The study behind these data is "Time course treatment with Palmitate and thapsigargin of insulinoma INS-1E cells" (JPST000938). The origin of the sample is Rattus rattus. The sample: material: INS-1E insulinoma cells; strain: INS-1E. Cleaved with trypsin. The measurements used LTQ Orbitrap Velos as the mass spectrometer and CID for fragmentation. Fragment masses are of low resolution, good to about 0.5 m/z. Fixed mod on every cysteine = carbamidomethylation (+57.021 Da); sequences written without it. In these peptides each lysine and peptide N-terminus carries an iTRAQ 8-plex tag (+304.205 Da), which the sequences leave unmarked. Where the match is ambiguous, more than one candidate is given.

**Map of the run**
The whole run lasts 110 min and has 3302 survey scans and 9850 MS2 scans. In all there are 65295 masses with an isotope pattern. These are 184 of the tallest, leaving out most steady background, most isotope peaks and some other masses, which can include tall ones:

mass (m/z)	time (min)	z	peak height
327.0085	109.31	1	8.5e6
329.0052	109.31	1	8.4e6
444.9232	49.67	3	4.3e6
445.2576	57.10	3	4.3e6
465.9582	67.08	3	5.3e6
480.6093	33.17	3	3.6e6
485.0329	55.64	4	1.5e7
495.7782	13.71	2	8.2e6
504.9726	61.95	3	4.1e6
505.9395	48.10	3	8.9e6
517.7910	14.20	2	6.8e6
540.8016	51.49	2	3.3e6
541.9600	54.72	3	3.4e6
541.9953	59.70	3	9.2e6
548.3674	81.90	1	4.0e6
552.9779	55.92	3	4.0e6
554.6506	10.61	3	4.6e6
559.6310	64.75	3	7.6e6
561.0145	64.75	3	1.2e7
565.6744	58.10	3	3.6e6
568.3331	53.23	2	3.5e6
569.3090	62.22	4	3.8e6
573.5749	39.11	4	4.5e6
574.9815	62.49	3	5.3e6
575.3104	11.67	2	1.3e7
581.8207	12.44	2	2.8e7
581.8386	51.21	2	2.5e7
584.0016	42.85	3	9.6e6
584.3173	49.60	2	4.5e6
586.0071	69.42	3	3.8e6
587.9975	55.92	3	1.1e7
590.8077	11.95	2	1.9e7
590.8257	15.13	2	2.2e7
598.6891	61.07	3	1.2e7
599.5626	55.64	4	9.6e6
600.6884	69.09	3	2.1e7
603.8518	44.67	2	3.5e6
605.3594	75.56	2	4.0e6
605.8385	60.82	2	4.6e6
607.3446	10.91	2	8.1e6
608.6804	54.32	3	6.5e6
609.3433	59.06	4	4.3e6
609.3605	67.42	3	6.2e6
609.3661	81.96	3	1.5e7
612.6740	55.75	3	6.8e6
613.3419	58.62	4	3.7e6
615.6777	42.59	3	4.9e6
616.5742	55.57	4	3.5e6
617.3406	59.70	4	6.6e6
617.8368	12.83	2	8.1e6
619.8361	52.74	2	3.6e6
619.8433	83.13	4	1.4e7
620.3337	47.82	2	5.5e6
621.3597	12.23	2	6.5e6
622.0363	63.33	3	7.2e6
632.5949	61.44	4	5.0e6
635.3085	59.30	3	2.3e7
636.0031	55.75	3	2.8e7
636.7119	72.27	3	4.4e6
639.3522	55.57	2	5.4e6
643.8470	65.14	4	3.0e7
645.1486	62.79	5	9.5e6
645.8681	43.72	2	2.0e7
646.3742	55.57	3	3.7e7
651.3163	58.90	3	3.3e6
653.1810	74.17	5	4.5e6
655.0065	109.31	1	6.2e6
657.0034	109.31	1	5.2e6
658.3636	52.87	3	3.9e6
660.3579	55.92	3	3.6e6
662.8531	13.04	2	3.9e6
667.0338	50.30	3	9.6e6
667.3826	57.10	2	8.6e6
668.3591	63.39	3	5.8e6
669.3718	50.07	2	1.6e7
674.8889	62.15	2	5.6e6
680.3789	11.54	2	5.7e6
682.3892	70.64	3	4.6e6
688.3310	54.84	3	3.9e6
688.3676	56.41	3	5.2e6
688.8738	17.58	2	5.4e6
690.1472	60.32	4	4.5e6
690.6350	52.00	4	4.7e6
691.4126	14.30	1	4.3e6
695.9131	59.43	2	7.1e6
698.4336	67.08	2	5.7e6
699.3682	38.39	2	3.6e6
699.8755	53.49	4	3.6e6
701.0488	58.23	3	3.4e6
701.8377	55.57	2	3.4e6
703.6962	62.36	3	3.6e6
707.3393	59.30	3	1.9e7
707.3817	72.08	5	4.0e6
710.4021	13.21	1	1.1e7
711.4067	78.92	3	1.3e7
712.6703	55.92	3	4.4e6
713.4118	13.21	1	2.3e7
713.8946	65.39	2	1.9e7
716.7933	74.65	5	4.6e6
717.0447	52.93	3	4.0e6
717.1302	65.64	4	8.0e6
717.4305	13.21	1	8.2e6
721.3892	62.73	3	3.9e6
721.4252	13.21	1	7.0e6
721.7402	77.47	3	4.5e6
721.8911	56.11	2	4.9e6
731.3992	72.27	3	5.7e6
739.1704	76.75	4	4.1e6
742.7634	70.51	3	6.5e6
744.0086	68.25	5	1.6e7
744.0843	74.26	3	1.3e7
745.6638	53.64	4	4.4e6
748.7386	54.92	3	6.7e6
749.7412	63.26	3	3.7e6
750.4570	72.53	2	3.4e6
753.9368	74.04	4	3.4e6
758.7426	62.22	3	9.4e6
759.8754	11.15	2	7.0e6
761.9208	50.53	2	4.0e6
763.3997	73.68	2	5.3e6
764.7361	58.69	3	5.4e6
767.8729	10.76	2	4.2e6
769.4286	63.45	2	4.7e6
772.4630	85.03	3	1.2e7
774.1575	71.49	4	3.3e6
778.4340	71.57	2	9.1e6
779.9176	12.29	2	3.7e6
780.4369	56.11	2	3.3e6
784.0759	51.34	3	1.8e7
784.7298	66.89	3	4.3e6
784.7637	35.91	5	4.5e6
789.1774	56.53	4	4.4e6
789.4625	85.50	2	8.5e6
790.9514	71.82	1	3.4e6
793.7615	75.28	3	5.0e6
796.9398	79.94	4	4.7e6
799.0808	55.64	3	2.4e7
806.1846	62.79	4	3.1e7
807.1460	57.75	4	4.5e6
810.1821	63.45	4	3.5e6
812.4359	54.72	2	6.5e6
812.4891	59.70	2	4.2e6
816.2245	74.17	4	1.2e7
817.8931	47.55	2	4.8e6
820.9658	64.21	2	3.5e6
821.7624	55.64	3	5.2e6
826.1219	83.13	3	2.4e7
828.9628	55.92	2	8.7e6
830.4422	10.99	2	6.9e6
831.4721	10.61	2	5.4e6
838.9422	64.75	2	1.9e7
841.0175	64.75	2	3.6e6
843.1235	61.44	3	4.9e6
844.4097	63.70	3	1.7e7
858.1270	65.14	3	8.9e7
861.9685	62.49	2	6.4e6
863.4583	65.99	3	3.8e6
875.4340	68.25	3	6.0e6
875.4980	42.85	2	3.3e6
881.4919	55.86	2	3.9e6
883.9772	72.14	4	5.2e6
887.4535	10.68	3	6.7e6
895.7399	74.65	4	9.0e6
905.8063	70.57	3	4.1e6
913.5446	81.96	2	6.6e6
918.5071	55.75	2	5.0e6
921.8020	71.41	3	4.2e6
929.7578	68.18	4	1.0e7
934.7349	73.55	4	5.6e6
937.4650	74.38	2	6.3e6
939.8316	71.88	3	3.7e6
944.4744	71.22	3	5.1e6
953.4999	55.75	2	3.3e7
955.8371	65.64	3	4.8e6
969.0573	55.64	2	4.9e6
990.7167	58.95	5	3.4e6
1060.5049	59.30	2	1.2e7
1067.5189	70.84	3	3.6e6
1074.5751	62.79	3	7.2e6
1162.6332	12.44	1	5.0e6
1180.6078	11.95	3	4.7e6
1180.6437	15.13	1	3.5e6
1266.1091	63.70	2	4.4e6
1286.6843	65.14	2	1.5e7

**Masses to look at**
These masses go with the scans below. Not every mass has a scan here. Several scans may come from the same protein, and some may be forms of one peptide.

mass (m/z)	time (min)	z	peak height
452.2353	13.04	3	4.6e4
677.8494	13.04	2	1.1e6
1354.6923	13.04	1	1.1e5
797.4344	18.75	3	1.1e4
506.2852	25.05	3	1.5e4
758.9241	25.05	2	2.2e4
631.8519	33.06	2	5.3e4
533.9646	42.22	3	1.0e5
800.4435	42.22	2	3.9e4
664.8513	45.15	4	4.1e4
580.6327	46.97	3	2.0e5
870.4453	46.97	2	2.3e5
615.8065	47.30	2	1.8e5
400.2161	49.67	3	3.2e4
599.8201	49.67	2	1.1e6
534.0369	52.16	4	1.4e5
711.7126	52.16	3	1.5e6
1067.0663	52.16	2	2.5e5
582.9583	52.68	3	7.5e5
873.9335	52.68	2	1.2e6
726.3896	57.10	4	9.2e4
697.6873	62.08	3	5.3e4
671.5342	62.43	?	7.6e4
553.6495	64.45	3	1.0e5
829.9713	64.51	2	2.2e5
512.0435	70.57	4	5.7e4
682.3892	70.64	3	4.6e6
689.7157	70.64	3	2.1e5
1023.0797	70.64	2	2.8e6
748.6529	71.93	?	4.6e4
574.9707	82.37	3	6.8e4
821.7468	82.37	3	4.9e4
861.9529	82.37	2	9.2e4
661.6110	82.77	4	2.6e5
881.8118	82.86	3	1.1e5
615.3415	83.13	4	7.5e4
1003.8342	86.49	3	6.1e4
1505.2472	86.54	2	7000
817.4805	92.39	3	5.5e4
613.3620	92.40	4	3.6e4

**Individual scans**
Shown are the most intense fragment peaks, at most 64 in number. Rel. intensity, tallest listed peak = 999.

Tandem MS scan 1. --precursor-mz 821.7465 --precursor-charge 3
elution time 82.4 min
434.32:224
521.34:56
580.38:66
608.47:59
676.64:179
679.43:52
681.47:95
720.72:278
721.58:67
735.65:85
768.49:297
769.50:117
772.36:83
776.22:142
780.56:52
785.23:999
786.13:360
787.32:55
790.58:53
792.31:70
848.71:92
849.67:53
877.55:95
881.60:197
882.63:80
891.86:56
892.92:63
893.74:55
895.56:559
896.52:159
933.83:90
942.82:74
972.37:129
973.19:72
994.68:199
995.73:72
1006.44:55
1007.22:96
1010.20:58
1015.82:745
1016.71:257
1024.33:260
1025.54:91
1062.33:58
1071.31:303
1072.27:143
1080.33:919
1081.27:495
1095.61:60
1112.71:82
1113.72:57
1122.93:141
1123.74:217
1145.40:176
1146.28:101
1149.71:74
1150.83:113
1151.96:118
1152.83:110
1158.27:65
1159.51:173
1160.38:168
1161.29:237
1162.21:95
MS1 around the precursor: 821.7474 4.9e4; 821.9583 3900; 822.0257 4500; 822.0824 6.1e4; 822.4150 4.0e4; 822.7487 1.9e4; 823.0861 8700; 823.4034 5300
Suggested sequence: ESSATDEAW(diox)RLLSTYLER
Estimated probability: 85%
Annotation:
- 434.32: b1
- 521.34: b2
- 608.47: b3
- 679.43: b4
- 681.47: y5
- 720.72: y11++
- 735.65: b10++
- 768.49: y6
- 769.50: y6 13C
- 780.56: b5
- 785.23: y12++
- 848.71: b12++
- 877.55: b6-H2O
- 881.60: y7
- 882.63: y7 13C
- 895.56: b6
- 896.52: b6 13C
- 972.37: y16++
- 994.68: y8
- 995.73: y8 13C
- 1015.82: y17++
- 1024.33: b15++
- 1080.33: b16++
- 1095.61: b8
- 1145.40: b17++
- 1150.83: y9

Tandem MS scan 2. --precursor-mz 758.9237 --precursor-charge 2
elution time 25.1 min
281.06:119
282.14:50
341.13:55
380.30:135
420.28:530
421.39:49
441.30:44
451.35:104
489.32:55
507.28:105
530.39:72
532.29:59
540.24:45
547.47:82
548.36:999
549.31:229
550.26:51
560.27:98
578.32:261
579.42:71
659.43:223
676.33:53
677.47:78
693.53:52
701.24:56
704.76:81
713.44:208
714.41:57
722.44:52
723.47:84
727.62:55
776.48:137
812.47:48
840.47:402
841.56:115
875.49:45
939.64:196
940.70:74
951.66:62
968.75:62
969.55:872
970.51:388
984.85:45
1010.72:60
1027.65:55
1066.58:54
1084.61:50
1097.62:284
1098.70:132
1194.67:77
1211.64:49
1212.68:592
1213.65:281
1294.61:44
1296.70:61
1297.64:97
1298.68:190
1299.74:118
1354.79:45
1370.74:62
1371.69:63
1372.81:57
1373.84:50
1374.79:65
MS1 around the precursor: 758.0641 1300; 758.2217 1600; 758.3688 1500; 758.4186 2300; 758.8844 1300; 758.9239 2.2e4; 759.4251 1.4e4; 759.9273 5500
Suggested sequence: DSAYVEPK
Estimated probability: 99%
Annotation:
- 420.28: b1
- 421.39: b1 13C
- 451.35: y1
- 489.32: b2-H2O
- 507.28: b2
- 530.39: y2-H2O
- 548.36: y2
- 549.31: y2 13C
- 560.27: b3-H2O
- 578.32: b3
- 579.42: b3 13C
- 659.43: y3-H2O
- 677.47: y3
- 713.44: a4
- 723.47: b4-H2O
- 776.48: y4
- 812.47: a5
- 840.47: b5
- 841.56: b5 13C
- 939.64: y5
- 940.70: y5 13C
- 969.55: b6
- 970.51: b6 13C
- 1010.72: y6
- 1066.58: b7
- 1097.62: y7
- 1098.70: y7 13C

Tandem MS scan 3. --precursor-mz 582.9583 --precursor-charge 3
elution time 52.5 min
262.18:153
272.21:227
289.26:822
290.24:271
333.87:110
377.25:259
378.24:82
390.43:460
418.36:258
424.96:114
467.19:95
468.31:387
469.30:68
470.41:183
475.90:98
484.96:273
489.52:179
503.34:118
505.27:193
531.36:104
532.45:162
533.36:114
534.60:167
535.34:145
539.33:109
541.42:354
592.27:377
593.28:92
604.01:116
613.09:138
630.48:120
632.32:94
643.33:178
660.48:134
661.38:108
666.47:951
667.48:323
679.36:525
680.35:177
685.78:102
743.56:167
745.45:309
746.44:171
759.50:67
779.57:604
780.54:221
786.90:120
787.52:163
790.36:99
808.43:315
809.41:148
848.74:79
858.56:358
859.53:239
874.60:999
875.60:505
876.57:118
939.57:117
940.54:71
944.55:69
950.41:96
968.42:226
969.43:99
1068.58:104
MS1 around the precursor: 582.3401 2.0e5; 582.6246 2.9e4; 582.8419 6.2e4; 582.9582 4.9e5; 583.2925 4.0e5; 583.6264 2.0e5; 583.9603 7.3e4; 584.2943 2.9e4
Suggested sequence: YVVLCESSQDSR
Estimated probability: 99%
Annotation:
- 262.18: y2
- 377.25: y3
- 378.24: y3 13C
- 390.43: b4++
- 468.31: b1
- 469.30: b1 13C
- 484.96: y8++
- 505.27: y4
- 539.33: a2
- 541.42: y9++
- 592.27: y5
- 593.28: y5 13C
- 613.09: b8-H2O++
- 666.47: b3
- 667.48: b3 13C
- 679.36: y6
- 680.35: y6 13C
- 743.56: b10++
- 779.57: b4
- 780.54: b4 13C
- 786.90: b11++
- 808.43: y7
- 809.41: y7 13C
- 939.57: b5
- 940.54: b5 13C
- 968.42: y8
- 969.43: y8 13C
- 1068.58: b6

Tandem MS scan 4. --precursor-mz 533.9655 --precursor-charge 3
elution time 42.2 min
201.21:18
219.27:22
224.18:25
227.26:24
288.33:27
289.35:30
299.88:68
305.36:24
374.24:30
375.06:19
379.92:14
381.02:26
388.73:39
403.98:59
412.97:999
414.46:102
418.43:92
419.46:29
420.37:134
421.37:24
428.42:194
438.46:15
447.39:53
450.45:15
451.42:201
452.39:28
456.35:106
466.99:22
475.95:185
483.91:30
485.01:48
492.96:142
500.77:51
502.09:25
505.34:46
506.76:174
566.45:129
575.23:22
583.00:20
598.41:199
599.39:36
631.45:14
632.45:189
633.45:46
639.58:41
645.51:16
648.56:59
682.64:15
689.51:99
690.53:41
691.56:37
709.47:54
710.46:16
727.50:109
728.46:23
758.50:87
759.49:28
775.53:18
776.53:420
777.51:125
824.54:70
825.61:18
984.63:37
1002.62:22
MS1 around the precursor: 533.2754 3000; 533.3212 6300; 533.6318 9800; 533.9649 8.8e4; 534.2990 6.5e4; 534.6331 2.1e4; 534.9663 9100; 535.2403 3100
Suggested sequence: LDVGSPEM(ox)K
Estimated probability: 99%
Annotation:
- 299.88: y2++
- 412.97: y4++
- 418.43: b1
- 419.46: b1 13C
- 428.42: b6-H2O++
- 451.42: y1
- 452.39: y1 13C
- 456.35: y5++
- 475.95: y6-H2O++
- 485.01: y6++
- 492.96: b7-H2O++
- 505.34: a2
- 566.45: b8-H2O++
- 598.41: y2
- 599.39: y2 13C
- 632.45: b3
- 633.45: b3 13C
- 689.51: b4
- 690.53: b4 13C
- 709.47: y3-H2O
- 710.46: y3-H2O 13C
- 727.50: y3
- 728.46: y3 13C
- 758.50: b5-H2O
- 759.49: b5-H2O 13C
- 776.53: b5
- 777.51: b5 13C
- 824.54: y4
- 825.61: y4 13C
- 984.63: b7-H2O
- 1002.62: b7

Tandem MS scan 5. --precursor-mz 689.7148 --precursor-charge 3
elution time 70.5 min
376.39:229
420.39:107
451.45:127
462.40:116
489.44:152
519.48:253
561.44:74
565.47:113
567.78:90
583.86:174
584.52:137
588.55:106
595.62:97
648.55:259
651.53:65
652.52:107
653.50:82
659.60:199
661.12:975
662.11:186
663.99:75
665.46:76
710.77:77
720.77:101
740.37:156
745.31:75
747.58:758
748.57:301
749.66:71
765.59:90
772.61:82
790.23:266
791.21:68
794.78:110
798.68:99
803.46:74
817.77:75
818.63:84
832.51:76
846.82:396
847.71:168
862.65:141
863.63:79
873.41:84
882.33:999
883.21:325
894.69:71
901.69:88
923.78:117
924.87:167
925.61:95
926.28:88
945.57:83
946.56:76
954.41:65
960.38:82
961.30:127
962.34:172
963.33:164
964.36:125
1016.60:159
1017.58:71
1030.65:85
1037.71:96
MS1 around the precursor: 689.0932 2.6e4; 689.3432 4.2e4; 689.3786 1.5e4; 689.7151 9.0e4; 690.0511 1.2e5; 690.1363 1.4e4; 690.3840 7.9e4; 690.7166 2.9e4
Suggested sequence: AIVAIENPADVSVISSR, carrying a sodium ion in place of a proton (+21.982 Da) at an undetermined site
Estimated probability: 90%
Annotation:
- 376.39: b1
- 462.40: y4
- 489.44: b2
- 561.44: y5
- 588.55: b3
- 648.55: y6 or y12++
- 659.60: b4
- 661.12: b10++
- 710.77: b11++
- 747.58: y7
- 748.57: y7 13C
- 772.61: b5
- 790.23: y15++
- 846.82: y16++
- 862.65: y8
- 863.63: y8 13C
- 894.69: b15-H2O++
- 923.78: b6
- 1030.65: y10
- 1037.71: b7

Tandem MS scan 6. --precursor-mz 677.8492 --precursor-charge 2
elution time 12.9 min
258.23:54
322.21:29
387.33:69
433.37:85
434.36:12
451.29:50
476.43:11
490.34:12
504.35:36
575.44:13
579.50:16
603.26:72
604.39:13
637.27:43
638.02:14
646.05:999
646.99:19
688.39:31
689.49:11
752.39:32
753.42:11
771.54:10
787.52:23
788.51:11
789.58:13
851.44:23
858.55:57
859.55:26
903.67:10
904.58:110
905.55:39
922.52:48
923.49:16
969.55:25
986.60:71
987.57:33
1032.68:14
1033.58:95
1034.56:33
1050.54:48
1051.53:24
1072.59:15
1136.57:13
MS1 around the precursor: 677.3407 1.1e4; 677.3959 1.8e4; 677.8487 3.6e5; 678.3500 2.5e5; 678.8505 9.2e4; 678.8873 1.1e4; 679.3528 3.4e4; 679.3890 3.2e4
Suggested sequence: QAVSVDEM(ox)R
Estimated probability: 99%
Annotation:
- 322.21: y2
- 433.37: b1
- 434.36: b1 13C
- 451.29: y3
- 504.35: b2
- 575.44: a3
- 752.39: y6
- 753.42: y6 13C
- 771.54: b5-H2O
- 789.58: b5
- 851.44: y7
- 904.58: b6
- 922.52: y8
- 923.49: y8 13C
- 1033.58: b7
- 1034.56: b7 13C

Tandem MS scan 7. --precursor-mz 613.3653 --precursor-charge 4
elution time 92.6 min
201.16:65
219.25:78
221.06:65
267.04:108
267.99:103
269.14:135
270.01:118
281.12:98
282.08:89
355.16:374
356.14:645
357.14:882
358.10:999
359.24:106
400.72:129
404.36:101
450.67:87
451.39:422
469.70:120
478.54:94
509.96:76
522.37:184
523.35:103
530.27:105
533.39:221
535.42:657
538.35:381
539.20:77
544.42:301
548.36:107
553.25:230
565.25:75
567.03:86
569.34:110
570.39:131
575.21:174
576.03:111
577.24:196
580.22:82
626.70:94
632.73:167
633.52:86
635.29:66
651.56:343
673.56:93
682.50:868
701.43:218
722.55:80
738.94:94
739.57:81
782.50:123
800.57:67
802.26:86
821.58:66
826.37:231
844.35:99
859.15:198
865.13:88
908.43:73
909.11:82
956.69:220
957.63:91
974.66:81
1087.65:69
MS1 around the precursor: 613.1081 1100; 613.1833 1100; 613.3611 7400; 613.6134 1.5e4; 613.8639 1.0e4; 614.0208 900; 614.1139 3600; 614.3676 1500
Suggested sequence: VEPAVSSIVN(deam)SIQVLASK
Estimated probability: 90%
Annotation:
- 404.36: b1
- 451.39: y1
- 533.39: b2
- 538.35: y2
- 539.20: y2 13C
- 651.56: b10++
- 682.50: y10++
- 701.43: b4
- 722.55: y4
- 738.94: y11++
- 782.50: y12++ or b5-H2O
- 800.57: b5
- 821.58: y5
- 826.37: y13++
- 865.13: b14++
- 974.66: b7
- 1087.65: b8

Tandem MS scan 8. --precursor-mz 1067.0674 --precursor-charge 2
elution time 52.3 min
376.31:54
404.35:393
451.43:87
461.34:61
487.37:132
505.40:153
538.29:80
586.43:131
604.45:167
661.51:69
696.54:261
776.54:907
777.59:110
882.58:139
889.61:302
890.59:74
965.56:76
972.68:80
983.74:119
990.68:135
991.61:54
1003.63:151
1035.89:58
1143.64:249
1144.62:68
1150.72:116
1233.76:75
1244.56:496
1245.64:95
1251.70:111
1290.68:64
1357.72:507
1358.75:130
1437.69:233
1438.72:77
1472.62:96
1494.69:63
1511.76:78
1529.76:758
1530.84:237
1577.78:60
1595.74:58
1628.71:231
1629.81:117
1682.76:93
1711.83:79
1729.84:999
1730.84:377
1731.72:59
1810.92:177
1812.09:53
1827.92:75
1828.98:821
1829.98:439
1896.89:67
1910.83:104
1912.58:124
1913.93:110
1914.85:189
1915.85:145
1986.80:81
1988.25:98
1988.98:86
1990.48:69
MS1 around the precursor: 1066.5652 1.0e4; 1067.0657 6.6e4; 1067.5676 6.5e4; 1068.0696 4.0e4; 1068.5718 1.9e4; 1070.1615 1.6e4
Suggested sequence: VTVGDITCTGEGTSK
Estimated probability: 99%
Annotation:
- 376.31: a1
- 404.35: b1
- 451.43: y1
- 487.37: b2-H2O
- 505.40: b2
- 538.29: y2
- 586.43: b3-H2O
- 604.45: b3
- 661.51: b4
- 696.54: y4
- 776.54: b5
- 777.59: b5 13C
- 882.58: y6
- 889.61: b6
- 890.59: b6 13C
- 965.56: y7-H2O
- 972.68: b7-H2O
- 983.74: y7
- 990.68: b7
- 991.61: b7 13C
- 1143.64: y8
- 1144.62: y8 13C
- 1150.72: b8
- 1233.76: b9-H2O
- 1244.56: y9
- 1245.64: y9 13C
- 1251.70: b9
- 1290.68: b10-H2O
- 1357.72: y10
- 1358.75: y10 13C
- 1437.69: b11
- 1438.72: b11 13C
- 1494.69: b12
- 1511.76: y12-H2O
- 1529.76: y12
- 1530.84: y12 13C
- 1577.78: b13-H2O
- 1595.74: b13
- 1682.76: b14
- 1711.83: y14-H2O
- 1729.84: y14
- 1730.84: y14 13C

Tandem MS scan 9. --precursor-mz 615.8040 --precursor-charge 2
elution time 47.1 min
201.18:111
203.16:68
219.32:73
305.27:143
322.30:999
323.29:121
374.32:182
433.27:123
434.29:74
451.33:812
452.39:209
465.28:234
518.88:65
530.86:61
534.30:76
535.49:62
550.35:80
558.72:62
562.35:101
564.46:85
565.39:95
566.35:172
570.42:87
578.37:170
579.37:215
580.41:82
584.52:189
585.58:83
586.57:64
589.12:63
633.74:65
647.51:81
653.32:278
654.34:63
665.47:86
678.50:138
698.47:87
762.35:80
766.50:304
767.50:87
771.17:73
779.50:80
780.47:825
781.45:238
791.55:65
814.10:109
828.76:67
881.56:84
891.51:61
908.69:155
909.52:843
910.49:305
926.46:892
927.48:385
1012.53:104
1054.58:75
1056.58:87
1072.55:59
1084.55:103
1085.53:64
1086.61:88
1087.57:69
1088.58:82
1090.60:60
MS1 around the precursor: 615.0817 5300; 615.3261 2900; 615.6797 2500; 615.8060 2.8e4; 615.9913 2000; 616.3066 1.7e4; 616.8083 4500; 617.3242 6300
Suggested sequence: CLSDEFR
Estimated probability: 90%
Annotation:
- 305.27: y2-NH3
- 322.30: y2
- 433.27: y3-H2O
- 451.33: y3
- 452.39: y3 13C
- 465.28: b1
- 550.35: a2
- 566.35: y4
- 578.37: b2
- 647.51: b3-H2O
- 653.32: y5
- 654.34: y5 13C
- 665.47: b3
- 762.35: b4-H2O
- 766.50: y6
- 767.50: y6 13C
- 780.47: b4
- 781.45: b4 13C
- 881.56: a5
- 891.51: b5-H2O
- 909.52: b5
- 910.49: b5 13C
- 1056.58: b6

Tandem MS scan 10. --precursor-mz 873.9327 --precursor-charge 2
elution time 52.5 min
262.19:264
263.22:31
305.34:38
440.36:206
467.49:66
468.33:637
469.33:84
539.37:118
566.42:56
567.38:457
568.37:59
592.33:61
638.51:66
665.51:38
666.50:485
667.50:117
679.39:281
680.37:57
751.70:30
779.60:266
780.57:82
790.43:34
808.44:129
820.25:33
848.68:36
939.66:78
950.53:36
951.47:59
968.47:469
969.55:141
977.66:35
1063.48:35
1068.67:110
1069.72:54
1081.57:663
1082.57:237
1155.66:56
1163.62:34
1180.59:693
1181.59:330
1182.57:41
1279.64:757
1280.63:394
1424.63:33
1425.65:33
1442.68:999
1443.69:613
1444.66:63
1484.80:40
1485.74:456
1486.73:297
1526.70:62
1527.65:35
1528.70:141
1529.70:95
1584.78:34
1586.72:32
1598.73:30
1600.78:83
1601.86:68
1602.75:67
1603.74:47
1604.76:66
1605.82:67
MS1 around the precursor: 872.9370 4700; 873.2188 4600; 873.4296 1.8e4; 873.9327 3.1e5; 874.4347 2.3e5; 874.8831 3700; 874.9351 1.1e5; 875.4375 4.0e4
The same neutral mass as scan 3, in a different charge state and at about the same time. Shared peaks include scan 3's b4, b5, b6, y2, y5, y6, y7 and y8.
Suggested sequence: YVVLCESSQDSR
Estimated probability: 99%
Annotation:
- 262.19: y2
- 440.36: a1
- 468.33: b1
- 469.33: b1 13C
- 539.37: a2
- 567.38: b2
- 568.37: b2 13C
- 592.33: y5
- 638.51: a3
- 666.50: b3
- 667.50: b3 13C
- 679.39: y6
- 680.37: y6 13C
- 751.70: a4
- 779.60: b4
- 780.57: b4 13C
- 790.43: y7-H2O
- 808.44: y7
- 939.66: b5
- 950.53: y8-H2O
- 951.47: y8-NH3
- 968.47: y8
- 969.55: y8 13C
- 1063.48: y9-H2O
- 1068.67: b6
- 1069.72: b6 13C
- 1081.57: y9
- 1082.57: y9 13C
- 1155.66: b7
- 1163.62: y10-NH3
- 1180.59: y10
- 1181.59: y10 13C
- 1279.64: y11
- 1280.63: y11 13C
- 1485.74: b10
- 1486.73: b10 13C

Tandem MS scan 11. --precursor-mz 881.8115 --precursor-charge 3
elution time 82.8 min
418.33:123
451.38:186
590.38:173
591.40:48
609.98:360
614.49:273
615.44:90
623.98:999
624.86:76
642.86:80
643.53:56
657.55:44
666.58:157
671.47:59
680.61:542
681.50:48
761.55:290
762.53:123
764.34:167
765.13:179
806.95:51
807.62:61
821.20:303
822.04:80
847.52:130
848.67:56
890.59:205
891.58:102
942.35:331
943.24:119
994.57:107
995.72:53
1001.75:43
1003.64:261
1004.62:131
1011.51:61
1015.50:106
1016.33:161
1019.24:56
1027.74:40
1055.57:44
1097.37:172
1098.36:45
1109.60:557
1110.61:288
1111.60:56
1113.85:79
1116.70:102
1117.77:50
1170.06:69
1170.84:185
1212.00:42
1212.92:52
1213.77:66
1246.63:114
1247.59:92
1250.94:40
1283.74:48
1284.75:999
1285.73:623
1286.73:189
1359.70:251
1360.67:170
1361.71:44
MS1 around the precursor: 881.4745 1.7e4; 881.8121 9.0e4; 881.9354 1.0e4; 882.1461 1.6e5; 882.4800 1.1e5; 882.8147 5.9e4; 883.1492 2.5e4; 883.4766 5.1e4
Suggested sequence: IGDQEFDHLPALLEFYK
Estimated probability: 99%
Annotation:
- 418.33: b1
- 451.38: y1
- 590.38: b3
- 591.40: b3 13C
- 614.49: y2
- 615.44: y2 13C
- 623.98: b8++
- 642.86: y8++ or y13+++
- 671.47: b9-H2O++
- 680.61: b9++
- 761.55: y3
- 762.53: y3 13C
- 764.34: b11++
- 821.20: b12++
- 847.52: b5
- 848.67: b5 13C
- 890.59: y4
- 891.58: y4 13C
- 942.35: b14++
- 994.57: b6
- 995.72: b6 13C
- 1003.64: y5
- 1004.62: y5 13C
- 1015.50: b15++
- 1027.74: y14++
- 1097.37: b16++
- 1109.60: b7
- 1110.61: b7 13C
- 1113.85: y16++
- 1116.70: y6
- 1117.77: y6 13C
- 1246.63: b8
- 1247.59: b8 13C
- 1284.75: y8
- 1285.73: y8 13C
- 1359.70: b9
- 1360.67: b9 13C

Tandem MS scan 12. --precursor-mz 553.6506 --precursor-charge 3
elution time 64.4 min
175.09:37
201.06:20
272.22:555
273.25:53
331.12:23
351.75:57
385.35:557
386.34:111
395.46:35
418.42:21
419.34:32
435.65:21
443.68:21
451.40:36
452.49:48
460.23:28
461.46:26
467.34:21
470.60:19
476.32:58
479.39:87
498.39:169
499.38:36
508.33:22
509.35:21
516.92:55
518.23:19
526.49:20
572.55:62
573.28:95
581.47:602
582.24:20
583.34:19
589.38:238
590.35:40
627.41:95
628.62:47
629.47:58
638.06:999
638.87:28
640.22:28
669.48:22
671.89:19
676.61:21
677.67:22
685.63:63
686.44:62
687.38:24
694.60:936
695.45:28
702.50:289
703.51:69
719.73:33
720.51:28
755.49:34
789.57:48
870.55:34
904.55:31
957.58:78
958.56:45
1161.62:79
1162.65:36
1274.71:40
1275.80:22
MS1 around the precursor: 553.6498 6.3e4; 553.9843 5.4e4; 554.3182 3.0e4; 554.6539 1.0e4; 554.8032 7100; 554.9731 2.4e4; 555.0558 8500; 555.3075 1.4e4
Suggested sequence: NGLISDQELLPR
Estimated probability: 99%
Annotation:
- 175.09: y1
- 272.22: y2
- 385.35: y3
- 386.34: y3 13C
- 419.34: b1
- 476.32: b2
- 479.39: y8++
- 498.39: y4
- 499.38: y4 13C
- 516.92: b7++
- 581.47: b8++
- 589.38: b3
- 590.35: b3 13C
- 627.41: y5
- 638.06: b9++
- 694.60: b10++
- 702.50: b4
- 703.51: b4 13C
- 755.49: y6
- 789.57: b5
- 870.55: y7
- 904.55: b6
- 957.58: y8
- 958.56: y8 13C
- 1161.62: b8
- 1162.65: b8 13C
- 1274.71: b9
- 1275.80: b9 13C

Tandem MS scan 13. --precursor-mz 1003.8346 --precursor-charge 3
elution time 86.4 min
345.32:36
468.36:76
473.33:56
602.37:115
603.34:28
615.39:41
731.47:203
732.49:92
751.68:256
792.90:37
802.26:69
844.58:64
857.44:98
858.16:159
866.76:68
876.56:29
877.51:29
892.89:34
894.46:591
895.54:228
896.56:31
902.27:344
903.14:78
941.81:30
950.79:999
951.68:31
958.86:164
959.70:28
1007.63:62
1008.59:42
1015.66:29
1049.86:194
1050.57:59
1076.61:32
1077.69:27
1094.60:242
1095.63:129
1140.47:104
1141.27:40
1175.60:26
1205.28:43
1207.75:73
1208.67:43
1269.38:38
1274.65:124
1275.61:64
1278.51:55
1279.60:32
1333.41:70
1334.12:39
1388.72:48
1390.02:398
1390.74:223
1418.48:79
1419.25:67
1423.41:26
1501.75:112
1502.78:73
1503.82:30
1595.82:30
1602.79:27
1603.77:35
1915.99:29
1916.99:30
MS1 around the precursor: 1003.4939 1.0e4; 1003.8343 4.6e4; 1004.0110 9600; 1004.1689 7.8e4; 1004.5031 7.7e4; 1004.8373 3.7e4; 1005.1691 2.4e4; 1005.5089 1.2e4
Suggested sequence: YFTQGNCVNLTEALSLYEEQLGR
Estimated probability: 99%
Annotation:
- 345.32: y3
- 468.36: b1
- 473.33: y4
- 602.37: y5
- 603.34: y5 13C
- 615.39: b2
- 731.47: y6
- 732.49: y6 13C
- 751.68: b10++
- 792.90: b11-H2O++
- 844.58: b4
- 857.44: b12-H2O++
- 876.56: y7-H2O
- 894.46: y7
- 895.54: y7 13C
- 902.27: b13++
- 958.86: b14++
- 1007.63: y8
- 1008.59: y8 13C
- 1015.66: b6
- 1049.86: b16-H2O++
- 1076.61: y9-H2O
- 1077.69: y9-H2O 13C
- 1094.60: y9
- 1095.63: y9 13C
- 1140.47: b17++
- 1175.60: b7
- 1207.75: y10
- 1208.67: y10 13C
- 1269.38: b19++
- 1274.65: b8
- 1275.61: b8 13C
- 1333.41: b20++
- 1388.72: b9
- 1390.02: b21++
- 1390.74: y12-NH3
- 1418.48: b22++
- 1501.75: b10
- 1502.78: b10 13C
- 1602.79: b11
- 1915.99: b14
- 1916.99: b14 13C

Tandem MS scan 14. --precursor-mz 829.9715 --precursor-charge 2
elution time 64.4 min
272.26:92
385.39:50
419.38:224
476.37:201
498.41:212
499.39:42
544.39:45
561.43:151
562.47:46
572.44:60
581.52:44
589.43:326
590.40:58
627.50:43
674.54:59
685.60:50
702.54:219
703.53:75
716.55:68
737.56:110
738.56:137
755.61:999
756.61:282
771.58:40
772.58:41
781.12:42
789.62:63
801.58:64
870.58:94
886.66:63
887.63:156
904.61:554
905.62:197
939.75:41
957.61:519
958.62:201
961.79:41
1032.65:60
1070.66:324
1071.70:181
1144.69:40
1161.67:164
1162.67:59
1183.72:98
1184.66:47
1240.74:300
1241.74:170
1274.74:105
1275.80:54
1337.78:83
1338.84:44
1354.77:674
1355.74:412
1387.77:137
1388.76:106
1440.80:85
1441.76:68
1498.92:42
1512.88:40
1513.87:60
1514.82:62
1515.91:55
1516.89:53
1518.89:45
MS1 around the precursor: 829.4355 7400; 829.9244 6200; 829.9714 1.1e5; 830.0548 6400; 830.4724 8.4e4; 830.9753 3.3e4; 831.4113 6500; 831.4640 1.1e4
The same neutral mass as scan 12, in a different charge state and at about the same time. Shared peaks include scan 12's b9, y2, y3, y4, y5, y6, y7 and y8.
Suggested sequence: NGLISDQELLPR
Estimated probability: 99%
Annotation:
- 272.26: y2
- 385.39: y3
- 419.38: b1
- 476.37: b2
- 498.41: y4
- 499.39: y4 13C
- 561.43: a3
- 572.44: b3-NH3
- 589.43: b3
- 590.40: b3 13C
- 627.50: y5
- 674.54: a4
- 685.60: b4-NH3
- 702.54: b4
- 703.53: b4 13C
- 737.56: y6-H2O
- 738.56: y6-NH3
- 755.61: y6
- 756.61: y6 13C
- 771.58: b5-H2O
- 772.58: b5-NH3
- 789.62: b5
- 870.58: y7
- 886.66: b6-H2O
- 887.63: b6-NH3
- 904.61: b6
- 905.62: b6 13C
- 957.61: y8
- 958.62: y8 13C
- 1032.65: b7
- 1070.66: y9
- 1071.70: y9 13C
- 1144.69: b8-NH3
- 1161.67: b8
- 1162.67: b8 13C
- 1183.72: y10
- 1184.66: y10 13C
- 1240.74: y11
- 1241.74: y11 13C
- 1274.74: b9
- 1275.80: b9 13C
- 1387.77: b10
- 1388.76: b10 13C

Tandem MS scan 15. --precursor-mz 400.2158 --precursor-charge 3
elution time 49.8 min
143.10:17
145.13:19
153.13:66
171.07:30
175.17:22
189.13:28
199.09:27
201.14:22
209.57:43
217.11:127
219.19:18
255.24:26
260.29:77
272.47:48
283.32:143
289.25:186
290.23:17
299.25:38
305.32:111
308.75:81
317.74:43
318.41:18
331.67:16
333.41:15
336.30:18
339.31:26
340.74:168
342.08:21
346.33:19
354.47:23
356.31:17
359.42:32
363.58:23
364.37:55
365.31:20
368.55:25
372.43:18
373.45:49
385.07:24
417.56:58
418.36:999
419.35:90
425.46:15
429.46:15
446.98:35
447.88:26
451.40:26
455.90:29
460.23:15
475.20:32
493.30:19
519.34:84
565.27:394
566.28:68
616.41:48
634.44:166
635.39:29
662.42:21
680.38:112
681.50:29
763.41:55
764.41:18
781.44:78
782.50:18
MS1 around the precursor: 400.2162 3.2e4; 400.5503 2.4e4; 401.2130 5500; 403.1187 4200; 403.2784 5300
Suggested sequence: ITDFENR
Estimated probability: 99%
Annotation:
- 175.17: y1
- 283.32: y4++
- 289.25: y2
- 340.74: y5++
- 418.36: b1 or y3
- 455.90: b5++
- 519.34: b2
- 565.27: y4
- 566.28: y4 13C
- 616.41: b3-H2O
- 634.44: b3
- 635.39: b3 13C
- 680.38: y5
- 681.50: y5 13C

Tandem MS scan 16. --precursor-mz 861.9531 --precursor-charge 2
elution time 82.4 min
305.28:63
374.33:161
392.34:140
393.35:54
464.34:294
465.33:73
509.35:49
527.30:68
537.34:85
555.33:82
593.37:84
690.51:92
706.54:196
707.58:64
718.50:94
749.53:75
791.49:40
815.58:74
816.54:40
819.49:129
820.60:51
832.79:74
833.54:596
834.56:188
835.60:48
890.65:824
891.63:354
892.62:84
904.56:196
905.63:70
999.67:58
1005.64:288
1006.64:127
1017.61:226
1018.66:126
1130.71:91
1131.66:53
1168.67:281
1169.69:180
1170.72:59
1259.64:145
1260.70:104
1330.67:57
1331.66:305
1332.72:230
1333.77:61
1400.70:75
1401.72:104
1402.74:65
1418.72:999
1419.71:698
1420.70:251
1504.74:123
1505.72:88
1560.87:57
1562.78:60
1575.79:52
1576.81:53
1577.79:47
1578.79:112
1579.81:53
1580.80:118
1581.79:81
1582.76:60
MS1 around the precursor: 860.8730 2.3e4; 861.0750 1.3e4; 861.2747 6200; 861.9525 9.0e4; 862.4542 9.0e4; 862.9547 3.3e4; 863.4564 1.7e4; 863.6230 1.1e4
Suggested sequence: SYYDAILEAAFR
Estimated probability: 99%
Annotation:
- 305.28: y2-NH3
- 392.34: b1
- 393.35: y3
- 464.34: y4
- 465.33: y4 13C
- 527.30: a2
- 537.34: b2-H2O
- 555.33: b2
- 593.37: y5
- 690.51: a3
- 706.54: y6
- 707.58: y6 13C
- 718.50: b3
- 815.58: b4-H2O
- 816.54: b4-H2O 13C
- 819.49: y7
- 820.60: y7 13C
- 833.54: b4
- 834.56: b4 13C
- 890.65: y8
- 891.63: y8 13C
- 904.56: b5
- 905.63: b5 13C
- 999.67: b6-H2O
- 1005.64: y9
- 1006.64: y9 13C
- 1017.61: b6
- 1018.66: b6 13C
- 1130.71: b7
- 1131.66: b7 13C
- 1168.67: y10
- 1169.69: y10 13C
- 1259.64: b8
- 1260.70: b8 13C
- 1330.67: b9
- 1331.66: y11
- 1332.72: y11 13C
- 1401.72: b10
- 1402.74: b10 13C

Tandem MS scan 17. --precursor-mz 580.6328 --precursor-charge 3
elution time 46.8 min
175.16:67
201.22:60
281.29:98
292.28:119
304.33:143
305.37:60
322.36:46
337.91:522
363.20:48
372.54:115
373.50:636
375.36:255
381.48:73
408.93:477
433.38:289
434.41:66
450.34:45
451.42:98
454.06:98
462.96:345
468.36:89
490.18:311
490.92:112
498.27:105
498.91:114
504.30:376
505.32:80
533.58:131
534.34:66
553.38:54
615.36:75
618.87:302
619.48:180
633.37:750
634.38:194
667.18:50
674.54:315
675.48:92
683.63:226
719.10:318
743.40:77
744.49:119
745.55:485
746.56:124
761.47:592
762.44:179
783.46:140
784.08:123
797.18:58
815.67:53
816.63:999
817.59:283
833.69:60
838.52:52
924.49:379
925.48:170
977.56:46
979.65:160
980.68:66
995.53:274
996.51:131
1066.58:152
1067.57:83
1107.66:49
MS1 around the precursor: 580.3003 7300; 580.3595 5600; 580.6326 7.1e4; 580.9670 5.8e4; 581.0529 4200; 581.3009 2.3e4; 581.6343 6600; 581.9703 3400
Suggested sequence: QQLAAYQEEAER
Estimated probability: 99%
Annotation:
- 175.16: y1
- 281.29: b2++
- 304.33: y2
- 337.91: b3++
- 373.50: b4++
- 375.36: y3
- 381.48: y6++
- 408.93: b5++
- 433.38: b1
- 434.41: b1 13C
- 462.96: y7++
- 490.18: b6++
- 498.27: y8++
- 504.30: y4
- 505.32: y4 13C
- 615.36: y5-H2O
- 618.87: b8++
- 633.37: y5
- 634.38: y5 13C
- 674.54: b3
- 675.48: b3 13C
- 683.63: b9++
- 719.10: b10++
- 743.40: y6-H2O
- 745.55: b4
- 746.56: b4 13C
- 761.47: y6
- 762.44: y6 13C
- 783.46: b11++
- 816.63: b5
- 817.59: b5 13C
- 924.49: y7
- 925.48: y7 13C
- 977.56: y8-H2O
- 979.65: b6
- 980.68: b6 13C
- 995.53: y8
- 996.51: y8 13C
- 1066.58: y9
- 1067.57: y9 13C
- 1107.66: b7

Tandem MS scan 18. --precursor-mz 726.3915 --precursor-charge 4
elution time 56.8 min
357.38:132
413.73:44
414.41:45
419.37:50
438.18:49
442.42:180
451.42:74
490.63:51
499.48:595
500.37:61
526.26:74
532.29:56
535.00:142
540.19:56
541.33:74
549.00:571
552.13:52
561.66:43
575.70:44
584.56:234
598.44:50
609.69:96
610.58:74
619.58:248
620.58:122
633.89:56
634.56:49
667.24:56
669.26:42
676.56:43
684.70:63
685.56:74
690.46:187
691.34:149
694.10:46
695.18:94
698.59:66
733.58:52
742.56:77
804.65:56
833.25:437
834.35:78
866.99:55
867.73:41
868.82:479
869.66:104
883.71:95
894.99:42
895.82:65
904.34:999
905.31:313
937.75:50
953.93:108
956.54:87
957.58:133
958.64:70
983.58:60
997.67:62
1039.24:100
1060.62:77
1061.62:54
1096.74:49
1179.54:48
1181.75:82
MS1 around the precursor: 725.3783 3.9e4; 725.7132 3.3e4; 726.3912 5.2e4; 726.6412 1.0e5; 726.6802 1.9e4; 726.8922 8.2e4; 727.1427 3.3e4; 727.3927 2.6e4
Suggested sequence: HVGDLGNVAAGKDGVAN(deam)VSIEDR
Estimated probability: 75%
Annotation:
- 357.38: b4++
- 419.37: y3
- 442.42: b1
- 499.48: b7++
- 532.29: y4
- 541.33: b2
- 549.00: b8++
- 584.56: b9++
- 598.44: b3
- 619.58: y5
- 620.58: y5 13C
- 804.65: y12++
- 833.25: y13++
- 868.82: y14++
- 883.71: b6
- 904.34: y15++ or y8
- 953.93: y16++
- 997.67: b7
- 1039.24: y18++
- 1060.62: y10
- 1061.62: y10 13C
- 1096.74: b8
- 1181.75: y21++

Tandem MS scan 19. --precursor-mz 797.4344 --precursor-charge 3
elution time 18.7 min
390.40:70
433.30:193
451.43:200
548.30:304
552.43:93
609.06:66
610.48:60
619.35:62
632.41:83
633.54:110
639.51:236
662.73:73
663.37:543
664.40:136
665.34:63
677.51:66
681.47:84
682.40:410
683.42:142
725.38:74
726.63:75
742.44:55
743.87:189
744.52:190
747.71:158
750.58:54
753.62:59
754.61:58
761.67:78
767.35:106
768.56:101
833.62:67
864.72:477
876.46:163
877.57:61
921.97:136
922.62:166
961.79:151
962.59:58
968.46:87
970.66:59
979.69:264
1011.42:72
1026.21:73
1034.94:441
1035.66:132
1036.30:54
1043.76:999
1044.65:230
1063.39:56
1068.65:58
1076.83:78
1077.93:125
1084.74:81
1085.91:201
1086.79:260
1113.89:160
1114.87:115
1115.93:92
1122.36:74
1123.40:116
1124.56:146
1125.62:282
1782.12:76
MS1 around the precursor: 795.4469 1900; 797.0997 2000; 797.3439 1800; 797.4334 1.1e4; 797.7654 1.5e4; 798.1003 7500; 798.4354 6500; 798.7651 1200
Suggested sequence: QDDLGKGGNEESTK
Estimated probability: 99%
Annotation:
- 433.30: b1
- 451.43: y1
- 548.30: b2
- 552.43: y2
- 633.54: b6++
- 639.51: y3
- 663.37: b3
- 664.40: b3 13C
- 681.47: b8-H2O++
- 747.71: b9++
- 750.58: y4-H2O
- 833.62: b5
- 864.72: y11++
- 876.46: b11++
- 921.97: y12++
- 961.79: b13-H2O++
- 979.69: y13++
- 1068.65: y7
- 1125.62: y8

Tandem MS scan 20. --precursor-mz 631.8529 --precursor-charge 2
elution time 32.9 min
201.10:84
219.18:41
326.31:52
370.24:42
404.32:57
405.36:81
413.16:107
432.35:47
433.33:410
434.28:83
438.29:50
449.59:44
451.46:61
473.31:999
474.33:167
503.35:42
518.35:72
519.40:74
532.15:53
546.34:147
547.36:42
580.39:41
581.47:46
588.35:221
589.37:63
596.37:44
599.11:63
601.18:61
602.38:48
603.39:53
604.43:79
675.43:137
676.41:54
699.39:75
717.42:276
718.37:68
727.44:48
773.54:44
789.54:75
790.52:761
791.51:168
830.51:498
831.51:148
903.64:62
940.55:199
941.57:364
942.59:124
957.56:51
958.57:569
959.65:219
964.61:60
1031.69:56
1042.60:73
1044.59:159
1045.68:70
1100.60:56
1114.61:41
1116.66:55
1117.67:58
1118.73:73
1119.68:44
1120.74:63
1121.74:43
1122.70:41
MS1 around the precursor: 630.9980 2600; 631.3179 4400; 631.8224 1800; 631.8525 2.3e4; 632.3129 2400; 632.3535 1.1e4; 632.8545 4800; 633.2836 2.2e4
Suggested sequence: QIEDLQGR
Estimated probability: 99%
Annotation:
- 405.36: a1
- 433.33: b1
- 434.28: b1 13C
- 473.31: y4
- 474.33: y4 13C
- 518.35: a2
- 546.34: b2
- 547.36: b2 13C
- 588.35: y5
- 589.37: y5 13C
- 675.43: b3
- 676.41: b3 13C
- 699.39: y6-H2O
- 717.42: y6
- 718.37: y6 13C
- 773.54: b4-NH3
- 790.52: b4
- 791.51: b4 13C
- 830.51: y7
- 831.51: y7 13C
- 903.64: b5
- 1031.69: b6

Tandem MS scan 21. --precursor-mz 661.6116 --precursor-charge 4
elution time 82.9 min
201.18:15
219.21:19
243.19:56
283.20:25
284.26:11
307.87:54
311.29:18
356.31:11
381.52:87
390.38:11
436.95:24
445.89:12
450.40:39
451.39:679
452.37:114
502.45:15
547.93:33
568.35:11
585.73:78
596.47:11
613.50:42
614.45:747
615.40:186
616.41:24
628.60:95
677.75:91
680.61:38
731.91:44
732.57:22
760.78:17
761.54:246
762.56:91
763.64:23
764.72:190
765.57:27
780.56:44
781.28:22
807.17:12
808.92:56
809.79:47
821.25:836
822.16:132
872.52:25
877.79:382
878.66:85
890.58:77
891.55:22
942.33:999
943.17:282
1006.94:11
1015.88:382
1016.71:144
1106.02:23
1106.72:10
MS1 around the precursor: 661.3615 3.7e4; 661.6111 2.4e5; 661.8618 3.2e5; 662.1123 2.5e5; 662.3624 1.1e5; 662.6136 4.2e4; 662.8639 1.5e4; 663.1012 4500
The same neutral mass as scan 11, in a different charge state and at about the same time. The peaks in common include scan 11's b11++, b12++, b14++, b15++, y1, y2, y3 and y4.
Suggested sequence: IGDQEFDHLPALLEFYK
Estimated probability: 90%
Annotation:
- 307.87: y2++
- 381.52: y3++
- 451.39: y1
- 452.37: y1 13C
- 614.45: y2
- 615.40: y2 13C
- 680.61: b9++
- 761.54: y3
- 762.56: y3 13C
- 764.72: b11++
- 821.25: b12++
- 872.52: y4-H2O
- 877.79: b13++
- 890.58: y4
- 891.55: y4 13C
- 942.33: b14++
- 1015.88: b15++

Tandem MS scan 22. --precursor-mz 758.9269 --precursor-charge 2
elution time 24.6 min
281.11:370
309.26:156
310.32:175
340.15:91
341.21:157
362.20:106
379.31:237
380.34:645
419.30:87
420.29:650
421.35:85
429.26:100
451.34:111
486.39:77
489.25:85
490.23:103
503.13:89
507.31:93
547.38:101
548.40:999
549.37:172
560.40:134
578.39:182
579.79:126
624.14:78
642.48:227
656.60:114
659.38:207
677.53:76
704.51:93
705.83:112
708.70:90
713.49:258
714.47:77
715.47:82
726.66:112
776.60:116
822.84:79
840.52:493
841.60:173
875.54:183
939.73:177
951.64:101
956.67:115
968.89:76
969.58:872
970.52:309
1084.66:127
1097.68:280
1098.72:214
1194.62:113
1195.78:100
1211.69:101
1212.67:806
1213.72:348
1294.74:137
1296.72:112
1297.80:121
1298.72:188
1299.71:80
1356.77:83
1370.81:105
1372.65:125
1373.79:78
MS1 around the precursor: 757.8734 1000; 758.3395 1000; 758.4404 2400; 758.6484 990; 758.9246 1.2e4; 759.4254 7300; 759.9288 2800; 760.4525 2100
Same precursor as scan 2 and at about the same time. Shared peaks include that scan's b5, b6, y1, y2, y3, y4, y5 and y7.
Suggested sequence: DSAYVEPK
Estimated probability: 99%
Annotation:
- 420.29: b1
- 421.35: b1 13C
- 451.34: y1
- 489.25: b2-H2O
- 507.31: b2
- 548.40: y2
- 549.37: y2 13C
- 560.40: b3-H2O
- 578.39: b3
- 677.53: y3
- 713.49: a4
- 776.60: y4
- 840.52: b5
- 841.60: b5 13C
- 939.73: y5
- 951.64: b6-H2O
- 969.58: b6
- 970.52: b6 13C
- 1097.68: y7
- 1098.72: y7 13C

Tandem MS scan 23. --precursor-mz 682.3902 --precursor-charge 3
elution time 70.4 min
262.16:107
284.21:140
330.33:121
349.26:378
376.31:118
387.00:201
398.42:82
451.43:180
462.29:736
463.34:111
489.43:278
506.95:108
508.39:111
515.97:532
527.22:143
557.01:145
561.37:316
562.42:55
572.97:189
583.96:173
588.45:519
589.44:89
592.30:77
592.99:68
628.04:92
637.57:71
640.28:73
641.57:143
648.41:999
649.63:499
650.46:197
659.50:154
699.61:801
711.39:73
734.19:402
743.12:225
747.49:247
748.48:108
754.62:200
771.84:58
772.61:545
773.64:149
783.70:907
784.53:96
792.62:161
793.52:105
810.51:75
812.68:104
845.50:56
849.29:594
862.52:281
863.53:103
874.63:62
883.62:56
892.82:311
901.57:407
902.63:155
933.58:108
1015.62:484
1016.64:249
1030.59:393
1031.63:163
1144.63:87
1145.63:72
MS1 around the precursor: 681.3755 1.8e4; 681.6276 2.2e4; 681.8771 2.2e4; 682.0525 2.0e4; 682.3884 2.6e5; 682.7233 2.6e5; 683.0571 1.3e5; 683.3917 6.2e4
Relative to scan 5, the neutral mass is about 21.97 Da lighter. Shared peaks include that scan's b3, b4, b5, y4, y5, y7, y8 and y10. Moved by the same mass, divided by the ion's charge: that scan's b6 to 901.57, b7 to 1015.62, b11++ to 699.61.
Suggested sequence: AIVAIENPADVSVISSR
Estimated probability: 99%
Annotation:
- 262.16: y2
- 349.26: y3
- 376.31: b1
- 387.00: b5++
- 451.43: b6++
- 462.29: y4
- 463.34: y4 13C
- 489.43: b2
- 506.95: y10-H2O++
- 515.97: y10++
- 557.01: b8++
- 561.37: y5
- 562.42: y5 13C
- 572.97: y11++
- 588.45: b3
- 589.44: b3 13C
- 592.30: b9++
- 637.57: y12++
- 648.41: y6
- 659.50: b4
- 699.61: b11++
- 734.19: b12-H2O++
- 743.12: b12++
- 747.49: y7
- 748.48: y7 13C
- 754.62: b5-H2O
- 772.61: b5
- 773.64: b5 13C
- 783.70: b13-H2O++
- 792.62: b13++
- 845.50: y8-NH3
- 849.29: b14++
- 862.52: y8
- 863.53: y8 13C
- 892.82: b15++
- 901.57: b6
- 902.63: b6 13C
- 933.58: y9
- 1015.62: b7
- 1016.64: b7 13C
- 1030.59: y10
- 1031.63: y10 13C
- 1144.63: y11
- 1145.63: y11 13C

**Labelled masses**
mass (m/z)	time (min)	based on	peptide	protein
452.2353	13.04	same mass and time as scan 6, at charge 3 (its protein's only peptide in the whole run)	QAVSVDEM(ox)R	Kif3a (rests on one peptide)
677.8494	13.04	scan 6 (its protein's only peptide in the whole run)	QAVSVDEM(ox)R	Kif3a (rests on one peptide)
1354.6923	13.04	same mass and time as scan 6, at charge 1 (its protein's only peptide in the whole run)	QAVSVDEM(ox)R	Kif3a (rests on one peptide)
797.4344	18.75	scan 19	QDDLGKGGNEESTK	Sod1
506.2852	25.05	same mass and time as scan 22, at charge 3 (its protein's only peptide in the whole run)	DSAYVEPK	Cacnb2 (or a close relative) (rests on one peptide)
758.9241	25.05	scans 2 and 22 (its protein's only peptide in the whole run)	DSAYVEPK	Cacnb2 (or a close relative) (rests on one peptide)
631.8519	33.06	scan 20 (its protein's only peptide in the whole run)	QIEDLQGR	Ttc3 (rests on one peptide)
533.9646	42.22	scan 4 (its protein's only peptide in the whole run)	LDVGSPEM(ox)K	Bcap31 (rests on one peptide)
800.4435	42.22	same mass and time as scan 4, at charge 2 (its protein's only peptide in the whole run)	LDVGSPEM(ox)K	Bcap31 (rests on one peptide)
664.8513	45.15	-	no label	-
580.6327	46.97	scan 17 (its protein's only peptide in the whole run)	QQLAAYQEEAER	Homer1 (rests on one peptide)
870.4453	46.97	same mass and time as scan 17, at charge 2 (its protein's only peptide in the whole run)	QQLAAYQEEAER	Homer1 (rests on one peptide)
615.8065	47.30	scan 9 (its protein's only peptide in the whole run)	CLSDEFR	Zmynd11 (rests on one peptide)
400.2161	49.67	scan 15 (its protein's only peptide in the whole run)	ITDFENR	Usp7 (rests on one peptide)
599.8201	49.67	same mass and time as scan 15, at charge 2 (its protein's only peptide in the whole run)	ITDFENR	Usp7 (rests on one peptide)
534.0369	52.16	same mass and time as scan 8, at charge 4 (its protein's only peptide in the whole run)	VTVGDITCTGEGTSK	Prkra (rests on one peptide)
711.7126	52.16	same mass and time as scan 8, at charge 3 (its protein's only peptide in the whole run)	VTVGDITCTGEGTSK	Prkra (rests on one peptide)
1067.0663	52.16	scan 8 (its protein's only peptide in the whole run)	VTVGDITCTGEGTSK	Prkra (rests on one peptide)
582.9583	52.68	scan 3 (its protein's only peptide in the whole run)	YVVLCESSQDSR	Tbc1d15 (rests on one peptide)
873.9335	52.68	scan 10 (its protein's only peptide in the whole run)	YVVLCESSQDSR	Tbc1d15 (rests on one peptide)
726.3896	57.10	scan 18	HVGDLGNVAAGKDGVAN(deam)VSIEDR (uncertain)	Sod1, if the peptide is right
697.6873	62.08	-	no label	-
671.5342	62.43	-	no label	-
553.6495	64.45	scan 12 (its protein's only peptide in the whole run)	NGLISDQELLPR	Mtmr10 (rests on one peptide)
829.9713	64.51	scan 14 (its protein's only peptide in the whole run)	NGLISDQELLPR	Mtmr10 (rests on one peptide)
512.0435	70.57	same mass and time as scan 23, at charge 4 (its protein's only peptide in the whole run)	AIVAIENPADVSVISSR	Rpsa (rests on one peptide)
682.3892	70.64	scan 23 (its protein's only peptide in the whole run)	AIVAIENPADVSVISSR	Rpsa (rests on one peptide)
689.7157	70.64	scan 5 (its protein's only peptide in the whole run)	AIVAIENPADVSVISSR plus a sodium ion in place of a proton (+21.982 Da), site not determined	Rpsa (rests on one peptide)
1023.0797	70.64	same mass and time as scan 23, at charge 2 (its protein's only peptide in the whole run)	AIVAIENPADVSVISSR	Rpsa (rests on one peptide)
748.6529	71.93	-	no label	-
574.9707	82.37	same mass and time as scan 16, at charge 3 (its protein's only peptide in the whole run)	SYYDAILEAAFR	Uggt1 (rests on one peptide)
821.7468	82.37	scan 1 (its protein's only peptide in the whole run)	ESSATDEAW(diox)RLLSTYLER	Nup160 (rests on one peptide)
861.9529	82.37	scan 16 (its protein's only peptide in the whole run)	SYYDAILEAAFR	Uggt1 (rests on one peptide)
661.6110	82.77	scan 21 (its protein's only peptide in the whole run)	IGDQEFDHLPALLEFYK	Crkl (rests on one peptide)
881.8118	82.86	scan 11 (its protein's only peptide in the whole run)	IGDQEFDHLPALLEFYK	Crkl (rests on one peptide)
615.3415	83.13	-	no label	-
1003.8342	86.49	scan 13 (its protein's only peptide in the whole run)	YFTQGNCVNLTEALSLYEEQLGR	Sms (rests on one peptide)
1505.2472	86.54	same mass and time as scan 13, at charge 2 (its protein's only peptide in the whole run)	YFTQGNCVNLTEALSLYEEQLGR	Sms (rests on one peptide)
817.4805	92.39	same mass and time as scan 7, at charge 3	VEPAVSSIVN(deam)SIQVLASK	Rrbp1
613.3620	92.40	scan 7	VEPAVSSIVN(deam)SIQVLASK	Rrbp1